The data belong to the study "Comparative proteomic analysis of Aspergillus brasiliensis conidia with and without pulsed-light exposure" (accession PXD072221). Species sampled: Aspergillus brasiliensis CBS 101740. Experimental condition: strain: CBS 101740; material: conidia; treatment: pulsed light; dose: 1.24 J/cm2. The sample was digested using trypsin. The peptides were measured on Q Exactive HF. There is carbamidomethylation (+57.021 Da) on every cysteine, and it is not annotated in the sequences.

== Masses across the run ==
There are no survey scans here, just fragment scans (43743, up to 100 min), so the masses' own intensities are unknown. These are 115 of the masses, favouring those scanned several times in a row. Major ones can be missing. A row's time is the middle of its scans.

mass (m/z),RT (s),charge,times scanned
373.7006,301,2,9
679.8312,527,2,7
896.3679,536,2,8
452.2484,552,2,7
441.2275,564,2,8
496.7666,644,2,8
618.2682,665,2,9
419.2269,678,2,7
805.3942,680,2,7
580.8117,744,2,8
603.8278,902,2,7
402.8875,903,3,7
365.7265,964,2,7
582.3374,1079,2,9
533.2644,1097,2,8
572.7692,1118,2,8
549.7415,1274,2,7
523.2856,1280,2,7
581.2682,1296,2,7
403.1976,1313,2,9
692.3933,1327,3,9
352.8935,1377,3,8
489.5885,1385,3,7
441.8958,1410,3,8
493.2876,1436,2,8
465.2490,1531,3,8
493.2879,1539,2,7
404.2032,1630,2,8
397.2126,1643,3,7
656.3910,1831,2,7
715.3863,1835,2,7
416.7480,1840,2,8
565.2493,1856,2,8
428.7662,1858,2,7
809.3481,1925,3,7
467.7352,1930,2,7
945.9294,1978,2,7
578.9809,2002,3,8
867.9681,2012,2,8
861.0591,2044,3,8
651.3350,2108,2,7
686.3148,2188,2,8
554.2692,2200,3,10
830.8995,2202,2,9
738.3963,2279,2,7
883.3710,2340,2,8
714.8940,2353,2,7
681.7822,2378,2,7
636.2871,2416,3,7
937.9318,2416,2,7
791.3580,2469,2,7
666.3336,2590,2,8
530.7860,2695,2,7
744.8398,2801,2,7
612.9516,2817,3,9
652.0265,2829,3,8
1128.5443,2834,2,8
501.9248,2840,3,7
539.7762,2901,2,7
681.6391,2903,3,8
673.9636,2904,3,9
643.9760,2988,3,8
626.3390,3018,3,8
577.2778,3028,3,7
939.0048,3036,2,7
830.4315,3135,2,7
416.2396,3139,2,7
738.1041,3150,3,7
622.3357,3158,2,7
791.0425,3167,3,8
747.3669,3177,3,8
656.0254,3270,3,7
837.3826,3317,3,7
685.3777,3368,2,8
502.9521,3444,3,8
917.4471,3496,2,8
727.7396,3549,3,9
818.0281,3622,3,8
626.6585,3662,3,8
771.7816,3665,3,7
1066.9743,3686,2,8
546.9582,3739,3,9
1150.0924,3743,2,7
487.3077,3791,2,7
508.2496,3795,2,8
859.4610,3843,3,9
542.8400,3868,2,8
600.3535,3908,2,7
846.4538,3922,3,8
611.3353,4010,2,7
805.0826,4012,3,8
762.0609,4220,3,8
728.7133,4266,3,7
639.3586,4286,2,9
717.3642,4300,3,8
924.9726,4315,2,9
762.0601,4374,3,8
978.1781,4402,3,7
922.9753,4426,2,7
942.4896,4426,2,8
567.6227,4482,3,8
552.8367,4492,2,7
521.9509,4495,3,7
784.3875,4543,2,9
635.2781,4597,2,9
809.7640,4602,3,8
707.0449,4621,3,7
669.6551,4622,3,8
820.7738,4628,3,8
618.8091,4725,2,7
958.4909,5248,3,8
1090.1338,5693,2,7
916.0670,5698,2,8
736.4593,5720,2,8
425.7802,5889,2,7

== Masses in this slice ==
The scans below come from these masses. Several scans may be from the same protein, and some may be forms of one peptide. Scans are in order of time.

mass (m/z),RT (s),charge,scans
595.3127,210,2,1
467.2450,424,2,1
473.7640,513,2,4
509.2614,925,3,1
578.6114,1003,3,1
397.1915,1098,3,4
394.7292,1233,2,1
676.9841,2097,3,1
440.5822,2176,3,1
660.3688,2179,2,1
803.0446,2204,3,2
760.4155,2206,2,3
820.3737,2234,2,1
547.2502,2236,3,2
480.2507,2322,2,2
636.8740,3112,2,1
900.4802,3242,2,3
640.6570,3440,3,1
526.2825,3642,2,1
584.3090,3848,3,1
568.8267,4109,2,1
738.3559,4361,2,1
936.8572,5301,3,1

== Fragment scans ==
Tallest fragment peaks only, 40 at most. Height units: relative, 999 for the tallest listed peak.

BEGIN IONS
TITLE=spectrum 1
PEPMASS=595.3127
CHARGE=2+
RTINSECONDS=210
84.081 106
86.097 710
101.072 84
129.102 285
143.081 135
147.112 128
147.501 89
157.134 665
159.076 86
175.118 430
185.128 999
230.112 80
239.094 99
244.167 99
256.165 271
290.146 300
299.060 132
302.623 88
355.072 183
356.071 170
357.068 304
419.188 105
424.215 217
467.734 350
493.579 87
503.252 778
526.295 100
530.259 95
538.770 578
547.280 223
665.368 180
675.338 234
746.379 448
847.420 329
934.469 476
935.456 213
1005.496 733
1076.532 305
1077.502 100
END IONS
Peak labels: 175.118 y1 +R | 290.146 y2 +D | 419.188 y3 +E | 547.280 y4 +K | 675.338 y5 +Q | 746.379 y6 +A | 847.420 y7 +T | 424.215 y7++ | 934.469 y8 +S | 467.734 y8++ | 1005.496 y9 +A | 503.252 y9++ | 1076.532 y10 +A | 538.770 y10++ | 185.128 b2 +IA | 256.165 b3 +A | 530.259 y4-NH3 | 157.134 a2 | 143.081 int. AA | 159.076 int. AS | 230.112 int. AAS | 84.081 immonium K-NH3 | 86.097 immonium L/I | 101.072 immonium Q
Proposed peptides:
* IAASTAQKEDR (confident)

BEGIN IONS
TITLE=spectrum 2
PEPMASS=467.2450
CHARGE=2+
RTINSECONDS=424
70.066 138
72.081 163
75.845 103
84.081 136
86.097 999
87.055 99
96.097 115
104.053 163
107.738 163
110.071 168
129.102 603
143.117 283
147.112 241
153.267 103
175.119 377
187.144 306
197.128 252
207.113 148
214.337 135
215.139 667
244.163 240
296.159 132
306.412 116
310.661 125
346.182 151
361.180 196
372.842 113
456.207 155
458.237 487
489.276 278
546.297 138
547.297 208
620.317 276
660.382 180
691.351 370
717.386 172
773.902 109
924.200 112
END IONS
Peak labels: 175.119 y1 +R | 361.180 y3 +GE | 489.276 y4 +K | 620.317 y5 +M | 310.661 y5++ | 691.351 y6 +A | 346.182 y6++ | 296.159 b3-H2O | 215.139 a2 | 458.237 parent-H2O++ | 84.081 immonium K-NH3 | 86.097 immonium L/I | 104.053 immonium M
Proposed peptides:
* ELAMKGER (confident)

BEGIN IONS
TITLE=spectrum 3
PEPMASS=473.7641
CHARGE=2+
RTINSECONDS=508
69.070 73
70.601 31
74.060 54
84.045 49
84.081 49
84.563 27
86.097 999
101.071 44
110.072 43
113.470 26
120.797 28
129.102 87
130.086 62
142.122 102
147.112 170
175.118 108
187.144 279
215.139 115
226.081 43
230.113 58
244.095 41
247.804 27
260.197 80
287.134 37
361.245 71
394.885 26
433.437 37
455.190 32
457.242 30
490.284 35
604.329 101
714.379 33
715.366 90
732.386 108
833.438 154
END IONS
Peak labels: 147.112 y1 +K | 260.197 y2 +I | 361.245 y3 +T | 490.284 y4 +E | 604.329 y5 +N | 732.386 y6 +Q | 833.438 y7 +T | 215.139 b2 +IT | 457.242 b4 +QN | 129.102 y1-H2O | 130.086 y1-NH3 | 714.379 y6-H2O | 715.366 y6-NH3 | 187.144 a2 | 226.081 int. NE-H2O | 230.113 int. TQ | 244.095 int. NE | 74.060 immonium T | 84.045 immonium E-H2O | 84.081 immonium K-NH3 | 86.097 immonium L/I | 101.071 immonium Q
Proposed peptides:
* ITQNETIK (confident)

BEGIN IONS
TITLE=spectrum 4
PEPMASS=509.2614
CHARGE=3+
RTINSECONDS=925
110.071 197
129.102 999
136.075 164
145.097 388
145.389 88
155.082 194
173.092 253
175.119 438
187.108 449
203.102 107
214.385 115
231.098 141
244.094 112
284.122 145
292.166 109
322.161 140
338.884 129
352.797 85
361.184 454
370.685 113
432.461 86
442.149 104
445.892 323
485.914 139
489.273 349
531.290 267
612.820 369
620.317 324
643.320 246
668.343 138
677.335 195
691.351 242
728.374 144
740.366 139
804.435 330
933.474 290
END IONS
Against scan 2, the neutral mass is about 592.29 Da heavier. Recurring here: that scan's y1, y3, y4, y5 and y6.
Peak labels: 175.119 y1 +R | 361.184 y3 +GE | 489.273 y4 +K | 620.317 y5 +M | 691.351 y6 +A | 804.435 y7 +L | 933.474 y8 +E | 531.290 y9++ +K | 612.820 y10++ +Y | 677.335 y11++ +E | 173.092 b2 +AT | 668.343 y11-H2O++ | 155.082 b2-H2O | 284.122 b3-H2O | 145.097 a2 | 203.102 int. TE-CO | 231.098 int. TE | 292.166 int. YK | 136.075 immonium Y
Proposed peptides:
* ATEYKELAMKGER (confident)

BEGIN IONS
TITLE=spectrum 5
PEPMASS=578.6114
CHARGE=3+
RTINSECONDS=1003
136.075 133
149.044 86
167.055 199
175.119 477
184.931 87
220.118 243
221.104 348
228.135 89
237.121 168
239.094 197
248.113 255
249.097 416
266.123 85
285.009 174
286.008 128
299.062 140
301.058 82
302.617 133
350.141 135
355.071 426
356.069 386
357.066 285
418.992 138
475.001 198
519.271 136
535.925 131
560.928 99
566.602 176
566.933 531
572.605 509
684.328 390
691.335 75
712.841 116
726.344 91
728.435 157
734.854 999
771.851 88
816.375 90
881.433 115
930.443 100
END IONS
Peak labels: 175.119 y1 +R | 881.433 y7 | 519.271 y8++ +R | 684.328 y11++ +SQD | 734.854 y12++ +T | 535.925 y13+++ +H | 266.123 b2 +QH | 726.344 y12-NH3++ | 248.113 b2-H2O | 249.097 b2-NH3 | 350.141 b3-NH3 | 572.605 parent-H2O+++ | 136.075 immonium Y
Proposed peptides:
* QHTSQDRVESLYDR (probable)

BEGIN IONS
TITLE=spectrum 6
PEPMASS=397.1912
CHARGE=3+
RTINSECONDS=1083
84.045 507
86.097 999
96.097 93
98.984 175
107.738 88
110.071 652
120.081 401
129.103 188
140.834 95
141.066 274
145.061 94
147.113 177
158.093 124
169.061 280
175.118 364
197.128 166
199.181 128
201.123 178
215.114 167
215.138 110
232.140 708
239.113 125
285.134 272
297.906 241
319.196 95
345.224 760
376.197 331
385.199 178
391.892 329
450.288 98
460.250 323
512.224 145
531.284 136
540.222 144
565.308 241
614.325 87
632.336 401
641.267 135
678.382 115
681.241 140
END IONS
Peak labels: nothing assigned
Proposed peptides: unknown

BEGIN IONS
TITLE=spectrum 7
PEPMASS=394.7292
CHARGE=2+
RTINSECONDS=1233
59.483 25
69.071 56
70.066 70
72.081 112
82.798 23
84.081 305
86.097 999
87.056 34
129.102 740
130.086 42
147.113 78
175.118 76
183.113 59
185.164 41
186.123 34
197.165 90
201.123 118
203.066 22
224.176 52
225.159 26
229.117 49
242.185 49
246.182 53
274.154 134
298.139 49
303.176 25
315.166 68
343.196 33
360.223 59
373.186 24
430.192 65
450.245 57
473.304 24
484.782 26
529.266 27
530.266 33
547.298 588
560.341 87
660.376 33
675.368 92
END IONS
Peak labels: 147.113 y1 +K | 246.182 y2 +V | 360.223 y3 +N | 473.304 y4 +L | 560.341 y5 +S | 675.368 y6 +D | 229.117 b2 +ID | 129.102 y1-H2O | 130.086 y1-NH3 | 343.196 y3-NH3 | 298.139 b3-H2O | 201.123 a2 | 315.166 int. SLN | 430.192 int. DSLN | 72.081 immonium V | 84.081 immonium K-NH3 | 86.097 immonium L/I | 87.056 immonium N
Proposed peptides:
* IDSLNVK (confident)

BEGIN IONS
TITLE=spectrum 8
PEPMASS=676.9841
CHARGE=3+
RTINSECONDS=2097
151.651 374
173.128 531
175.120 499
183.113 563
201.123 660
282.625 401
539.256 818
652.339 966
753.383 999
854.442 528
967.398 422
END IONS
Peak labels: 175.120 y1 +R | 539.256 y4 +SNY | 652.339 y5 +I | 753.383 y6 +T | 854.442 y7 +T | 201.123 b2 +VT | 183.113 b2-H2O | 173.128 a2
Proposed peptides:
* VTEVSEEGENTTTISNYR (probable)

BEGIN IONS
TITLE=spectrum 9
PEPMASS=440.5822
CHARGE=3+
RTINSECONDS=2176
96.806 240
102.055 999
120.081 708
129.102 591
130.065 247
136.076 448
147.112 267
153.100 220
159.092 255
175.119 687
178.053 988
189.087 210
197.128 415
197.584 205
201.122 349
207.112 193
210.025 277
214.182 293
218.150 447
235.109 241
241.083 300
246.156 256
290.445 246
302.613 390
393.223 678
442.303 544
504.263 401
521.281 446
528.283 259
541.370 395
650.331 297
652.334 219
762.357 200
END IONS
Peak labels: 175.119 y1 +R | 246.156 y2 +A | 393.223 y3 +F | 521.281 y4 +Q | 650.331 y5 +E | 442.303 b4 | 541.370 b5 +V | 504.263 y4-NH3 | 102.055 immonium E | 120.081 immonium F
Proposed peptides:
* KISLVEEQFAR (confident)

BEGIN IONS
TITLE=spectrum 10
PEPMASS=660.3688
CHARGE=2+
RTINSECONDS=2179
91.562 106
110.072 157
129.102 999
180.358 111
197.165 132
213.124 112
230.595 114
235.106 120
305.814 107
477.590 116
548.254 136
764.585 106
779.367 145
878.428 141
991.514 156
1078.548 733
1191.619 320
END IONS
Peak labels: 779.367 y6 | 878.428 y7 +V | 991.514 y8 +L | 1078.548 y9 +S | 1191.619 y10 +I
Proposed peptides:
* KISLVEEQFAR (confident)

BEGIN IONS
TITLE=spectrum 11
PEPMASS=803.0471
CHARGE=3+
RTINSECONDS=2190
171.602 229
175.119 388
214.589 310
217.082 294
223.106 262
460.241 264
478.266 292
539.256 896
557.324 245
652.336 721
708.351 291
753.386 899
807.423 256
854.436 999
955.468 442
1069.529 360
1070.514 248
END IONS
Relative to scan 8, this peptide measures about 378.19 Da heavier. The peaks in common include that scan's y1, y4, y5, y6 and y7.
Peak labels: 175.119 y1 +R | 539.256 y4 +SNY | 652.336 y5 +I | 753.386 y6 +T | 854.436 y7 +T | 955.468 y8 +T | 1069.529 y9 +N | 478.266 b4 | 708.351 b6 +TE | 807.423 b7 +V | 1070.514 y19-NH3++ | 223.106 a2 | 217.082 int. SE
Proposed peptides:
* SYKVTEVSEEGENTTTISNYR (confident)

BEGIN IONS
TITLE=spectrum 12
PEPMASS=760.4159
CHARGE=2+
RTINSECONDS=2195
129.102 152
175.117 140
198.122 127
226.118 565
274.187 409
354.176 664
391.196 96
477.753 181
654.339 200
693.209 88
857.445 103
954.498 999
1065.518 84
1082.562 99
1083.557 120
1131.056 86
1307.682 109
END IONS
Peak labels: 175.117 y1 +R | 274.187 y2 +V | 857.445 y8 | 954.498 y9 +P | 477.753 y9++ | 1082.562 y10 +Q | 1307.682 y12 +PQ | 654.339 y12++ | 1065.518 y10-NH3 | 198.122 int. PQ-CO | 226.118 int. PQ | 354.176 int. PQQ | 1083.557 y10 iso1
Proposed peptides:
* IVPQQPPNSGLDVR (probable)

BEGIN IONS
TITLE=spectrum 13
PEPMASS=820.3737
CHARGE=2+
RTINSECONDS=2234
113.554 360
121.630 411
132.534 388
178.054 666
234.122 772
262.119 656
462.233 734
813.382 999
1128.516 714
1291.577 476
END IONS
Peak labels: 462.233 y4 | 813.382 y7 +HVD | 1128.516 y10 +TDV | 1291.577 y11 +Y | 262.119 b2 +NF | 234.122 a2
Proposed peptides:
* NFSYTDVHVDGTER (probable)

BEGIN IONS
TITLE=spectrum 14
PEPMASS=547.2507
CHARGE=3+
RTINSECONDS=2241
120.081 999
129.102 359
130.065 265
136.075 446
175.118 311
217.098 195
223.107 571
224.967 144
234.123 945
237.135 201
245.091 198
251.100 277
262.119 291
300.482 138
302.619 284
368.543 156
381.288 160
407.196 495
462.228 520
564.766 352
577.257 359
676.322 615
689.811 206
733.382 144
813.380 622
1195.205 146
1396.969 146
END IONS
Same neutral mass as scan 13, in a different charge state and at about the same time. The peaks in common include that scan's b2, y4 and y7.
Peak labels: 175.118 y1 +R | 462.228 y4 +GTE | 577.257 y5 +D | 676.322 y6 +V | 813.380 y7 +H | 407.196 y7++ | 564.766 y10++ +TDV | 689.811 y12++ +SY | 262.119 b2 +NF | 223.107 y4-NH3++ | 245.091 b2-NH3 | 234.123 a2 | 237.135 int. VH | 251.100 int. SY | 120.081 immonium F | 136.075 immonium Y
Proposed peptides:
* NFSYTDVHVDGTER (confident)

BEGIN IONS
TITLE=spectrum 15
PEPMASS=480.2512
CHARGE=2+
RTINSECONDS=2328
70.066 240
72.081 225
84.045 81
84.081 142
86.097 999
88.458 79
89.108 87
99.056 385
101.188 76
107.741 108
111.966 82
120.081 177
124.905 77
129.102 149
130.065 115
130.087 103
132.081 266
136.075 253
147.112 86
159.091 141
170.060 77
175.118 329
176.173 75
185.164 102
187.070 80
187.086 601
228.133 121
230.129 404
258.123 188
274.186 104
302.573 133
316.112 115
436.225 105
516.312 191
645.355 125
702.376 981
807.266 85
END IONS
Peak labels: 175.118 y1 +R | 274.186 y2 +V | 516.312 y4 +EI | 645.355 y5 +E | 702.376 y6 +G | 258.123 b2 +AW | 230.129 a2 | 187.070 int. GE | 316.112 int. GEE | 72.081 immonium V | 84.045 immonium E-H2O | 86.097 immonium L/I | 159.091 immonium W
Proposed peptides:
* AWGEEIVR (confident)

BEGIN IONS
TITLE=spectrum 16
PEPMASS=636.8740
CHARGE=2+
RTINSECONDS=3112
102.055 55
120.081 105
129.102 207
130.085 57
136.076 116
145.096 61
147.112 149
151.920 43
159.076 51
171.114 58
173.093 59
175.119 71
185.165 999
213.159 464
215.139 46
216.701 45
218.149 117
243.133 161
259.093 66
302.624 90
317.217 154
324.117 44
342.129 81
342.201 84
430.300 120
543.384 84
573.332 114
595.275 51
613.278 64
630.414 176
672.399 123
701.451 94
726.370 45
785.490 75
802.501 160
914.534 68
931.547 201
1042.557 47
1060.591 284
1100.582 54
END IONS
Peak labels: 147.112 y1 +K | 218.149 y2 +A | 317.217 y3 +V | 430.300 y4 +I | 543.384 y5 +L | 630.414 y6 +S | 701.451 y7 +A | 802.501 y8 +T | 931.547 y9 +E | 1060.591 y10 +E | 213.159 b2 +VL | 342.201 b3 +E | 129.102 y1-H2O | 130.085 y1-NH3 | 185.165 a2 | 145.096 int. TA-CO | 159.076 int. AS | 171.114 int. VA | 173.093 int. TA | 215.139 int. LE-CO | 243.133 int. LE | 259.093 int. EE | 102.055 immonium E
Proposed peptides:
* VLEETASLIVAK (confident)

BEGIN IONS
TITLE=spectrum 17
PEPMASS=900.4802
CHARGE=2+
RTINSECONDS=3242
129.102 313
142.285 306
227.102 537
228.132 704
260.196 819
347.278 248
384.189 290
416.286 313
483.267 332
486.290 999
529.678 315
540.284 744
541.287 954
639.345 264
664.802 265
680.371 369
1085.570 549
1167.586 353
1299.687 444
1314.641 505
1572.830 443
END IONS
Peak labels: 260.196 y2 +IK | 486.290 y4 +PE | 1085.570 y9 | 1299.687 y11 +TL | 1572.830 y14 +TAT | 228.132 b2 +VQ | 1167.586 b11 | 129.102 y1-H2O | 227.102 int. PE
Proposed peptides:
* VQTATTLHDSLFPEIK (probable)

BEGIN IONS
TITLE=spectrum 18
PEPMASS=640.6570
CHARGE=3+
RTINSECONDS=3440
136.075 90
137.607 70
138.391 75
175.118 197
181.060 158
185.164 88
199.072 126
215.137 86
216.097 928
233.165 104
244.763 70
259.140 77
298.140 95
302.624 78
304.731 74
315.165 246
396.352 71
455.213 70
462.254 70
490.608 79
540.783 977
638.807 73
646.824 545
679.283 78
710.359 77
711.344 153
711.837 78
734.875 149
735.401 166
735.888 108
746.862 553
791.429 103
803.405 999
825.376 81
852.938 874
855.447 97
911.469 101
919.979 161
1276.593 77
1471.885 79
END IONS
Peak labels: 175.118 y1 +R | 710.359 y5 | 540.783 y8++ +VRD | 646.824 y10++ +PD | 711.344 y11++ +E | 746.862 y12++ +A | 803.405 y13++ +I | 852.938 y14++ +V | 216.097 b2 +SQ | 315.165 b3 +V | 259.140 y2-NH3 | 199.072 b2-NH3 | 298.140 b3-NH3
Proposed peptides:
* SQVIAEPDVRDTFWTR (confident)

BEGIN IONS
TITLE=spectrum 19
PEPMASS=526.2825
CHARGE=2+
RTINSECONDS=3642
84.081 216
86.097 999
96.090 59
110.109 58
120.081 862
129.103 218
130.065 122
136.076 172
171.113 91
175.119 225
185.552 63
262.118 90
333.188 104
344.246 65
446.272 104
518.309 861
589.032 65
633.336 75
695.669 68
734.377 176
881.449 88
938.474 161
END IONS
Peak labels: 175.119 y1 +R | 518.309 y4 +PVF | 633.336 y5 +D | 734.377 y6 +T | 881.449 y7 +F | 938.474 y8 +G | 171.113 b2 +LG | 86.097 immonium L/I | 120.081 immonium F
Proposed peptides:
* LGFTDPVFR (confident)

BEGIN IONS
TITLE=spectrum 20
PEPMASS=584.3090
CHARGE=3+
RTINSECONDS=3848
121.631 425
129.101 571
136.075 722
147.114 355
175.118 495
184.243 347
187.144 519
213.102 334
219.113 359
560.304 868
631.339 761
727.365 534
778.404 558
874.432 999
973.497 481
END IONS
Peak labels: 147.114 y1 +K | 560.304 y6 | 631.339 y7 +A | 778.404 y8 +F | 727.365 b7 | 874.432 b8 +F | 973.497 b9 +V | 129.101 y1-H2O | 219.113 int. AF
Proposed peptides:
* LDGRVDAFVFAGGIGEK (probable)

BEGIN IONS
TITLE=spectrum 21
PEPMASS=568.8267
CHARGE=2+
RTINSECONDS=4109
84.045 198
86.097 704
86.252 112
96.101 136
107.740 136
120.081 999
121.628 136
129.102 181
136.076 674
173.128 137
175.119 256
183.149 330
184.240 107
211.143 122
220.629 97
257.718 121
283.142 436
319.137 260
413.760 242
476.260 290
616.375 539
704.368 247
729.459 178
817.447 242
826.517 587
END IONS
Peak labels: 175.119 y1 +R | 616.375 y5 | 729.459 y6 +L | 826.517 y7 +P | 413.760 y7++ | 283.142 a2 | 183.149 int. PL-CO | 211.143 int. PL | 84.045 immonium Q-NH3 | 86.097 immonium L/I | 120.081 immonium F | 136.076 immonium Y
Proposed peptides:
* YFPLSIQIR (confident)

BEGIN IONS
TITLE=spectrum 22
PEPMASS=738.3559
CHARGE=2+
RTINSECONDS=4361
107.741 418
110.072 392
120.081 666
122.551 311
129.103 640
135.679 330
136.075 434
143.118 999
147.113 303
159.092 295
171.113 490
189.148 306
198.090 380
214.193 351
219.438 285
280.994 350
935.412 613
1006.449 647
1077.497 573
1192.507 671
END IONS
Peak labels: 147.113 y1 +K | 935.412 y8 | 1006.449 y9 +A | 1077.497 y10 +A | 1192.507 y11 +D | 171.113 b2 +GL | 129.103 y1-H2O | 143.118 a2
Proposed peptides:
* GLLDAACDLAEAEK (probable)

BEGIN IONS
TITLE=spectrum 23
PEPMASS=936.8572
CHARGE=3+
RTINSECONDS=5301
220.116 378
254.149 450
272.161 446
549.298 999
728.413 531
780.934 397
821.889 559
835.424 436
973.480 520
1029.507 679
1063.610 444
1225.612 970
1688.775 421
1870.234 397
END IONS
Peak labels: 549.298 y5 | 1029.507 y9 | 1225.612 y11 +PV | 272.161 b3 +TLG | 1063.610 b12 | 254.149 b3-H2O
Proposed peptides:
* TLGVGPPGSALLFVIASPVGPYYPTGFK with an M+3 precursor (possible)

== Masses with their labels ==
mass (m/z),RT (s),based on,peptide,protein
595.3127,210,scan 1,IAASTAQKEDR,Uncharacterized protein (A0A1L9USW0)
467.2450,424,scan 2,ELAMKGER,Uncharacterized protein (A0A1L9USW0)
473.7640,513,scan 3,ITQNETIK,60S ribosomal protein L11 (A0A1L9UHX0)
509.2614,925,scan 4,ATEYKELAMKGER,Uncharacterized protein (A0A1L9USW0)
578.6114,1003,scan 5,QHTSQDRVESLYDR,Mannitol-1-phosphate 5-dehydrogenase (A0A1L9UX80)
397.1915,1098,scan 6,not assigned,-
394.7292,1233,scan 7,IDSLNVK,Uncharacterized protein (A0A1L9USW0)
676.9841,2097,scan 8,VTEVSEEGENTTTISNYR,Mannitol-1-phosphate 5-dehydrogenase (A0A1L9UX80)
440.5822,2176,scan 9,KISLVEEQFAR,BSD domain-containing protein (A0A1L9UCQ2)
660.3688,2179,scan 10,KISLVEEQFAR,BSD domain-containing protein (A0A1L9UCQ2)
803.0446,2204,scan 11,SYKVTEVSEEGENTTTISNYR,Mannitol-1-phosphate 5-dehydrogenase (A0A1L9UX80)
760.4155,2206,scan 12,IVPQQPPNSGLDVR,Mannitol-1-phosphate 5-dehydrogenase (A0A1L9UX80)
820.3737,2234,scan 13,NFSYTDVHVDGTER,NAD-dependent epimerase/dehydratase domain-containing protein (A0A1L9UNK9)
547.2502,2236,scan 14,NFSYTDVHVDGTER,NAD-dependent epimerase/dehydratase domain-containing protein (A0A1L9UNK9)
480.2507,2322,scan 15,AWGEEIVR,NAD-dependent epimerase/dehydratase domain-containing protein (A0A1L9UNK9)
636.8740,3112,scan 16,VLEETASLIVAK,Mannitol-1-phosphate 5-dehydrogenase (A0A1L9UX80)
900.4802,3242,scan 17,VQTATTLHDSLFPEIK,Uncharacterized protein (A0A1L9USW0)
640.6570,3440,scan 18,SQVIAEPDVRDTFWTR,BSD domain-containing protein (A0A1L9UCQ2)
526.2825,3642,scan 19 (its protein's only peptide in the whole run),LGFTDPVFR,FMN hydroxy acid dehydrogenase domain-containing protein (A0A1L9UE76) (rests on one peptide)
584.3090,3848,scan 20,LDGRVDAFVFAGGIGEK,Probable acetate kinase (A0A1L9UX41)
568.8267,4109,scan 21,YFPLSIQIR,"D-xylose 1-dehydrogenase (NADP(+), D-xylono-1,5-lactone-forming) (A0A1L9UN42)"
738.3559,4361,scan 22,GLLDAACDLAEAEK,BSD domain-containing protein (A0A1L9UCQ2)
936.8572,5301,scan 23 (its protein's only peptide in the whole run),TLGVGPPGSALLFVIASPVGPYYPTGFK with an M+3 precursor (uncertain),"Branched-chain-amino-acid aminotransferase (A0A1L9UIH6), if the peptide is right (rests on one peptide)"

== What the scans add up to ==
- Scans 1, 2, 4, 7 and 17: 5 peptides of Uncharacterized protein (ASPBRDRAFT_119451, A0A1L9USW0). These scans cover residues 600-610, 623-629, 726-741 and 750-762 of its 909 residues.
- Scans 5, 8, 11, 12 and 16: 5 peptides of Mannitol-1-phosphate 5-dehydrogenase (ASPBRDRAFT_117349, A0A1L9UX80). These scans cover residues 47-67, 138-151, 162-175 and 252-263 of its 388 residues.
- Scans 9, 10, 18 and 22: 3 peptides of BSD domain-containing protein (ASPBRDRAFT_278438, A0A1L9UCQ2). These scans cover residues 28-38, 59-74 and 182-195 of its 357 residues.
- Scans 13, 14 and 15: 2 peptides of NAD-dependent epimerase/dehydratase domain-containing protein (ASPBRDRAFT_40890, A0A1L9UNK9). These scans cover residues 129-142 and 176-183 of its 372 residues.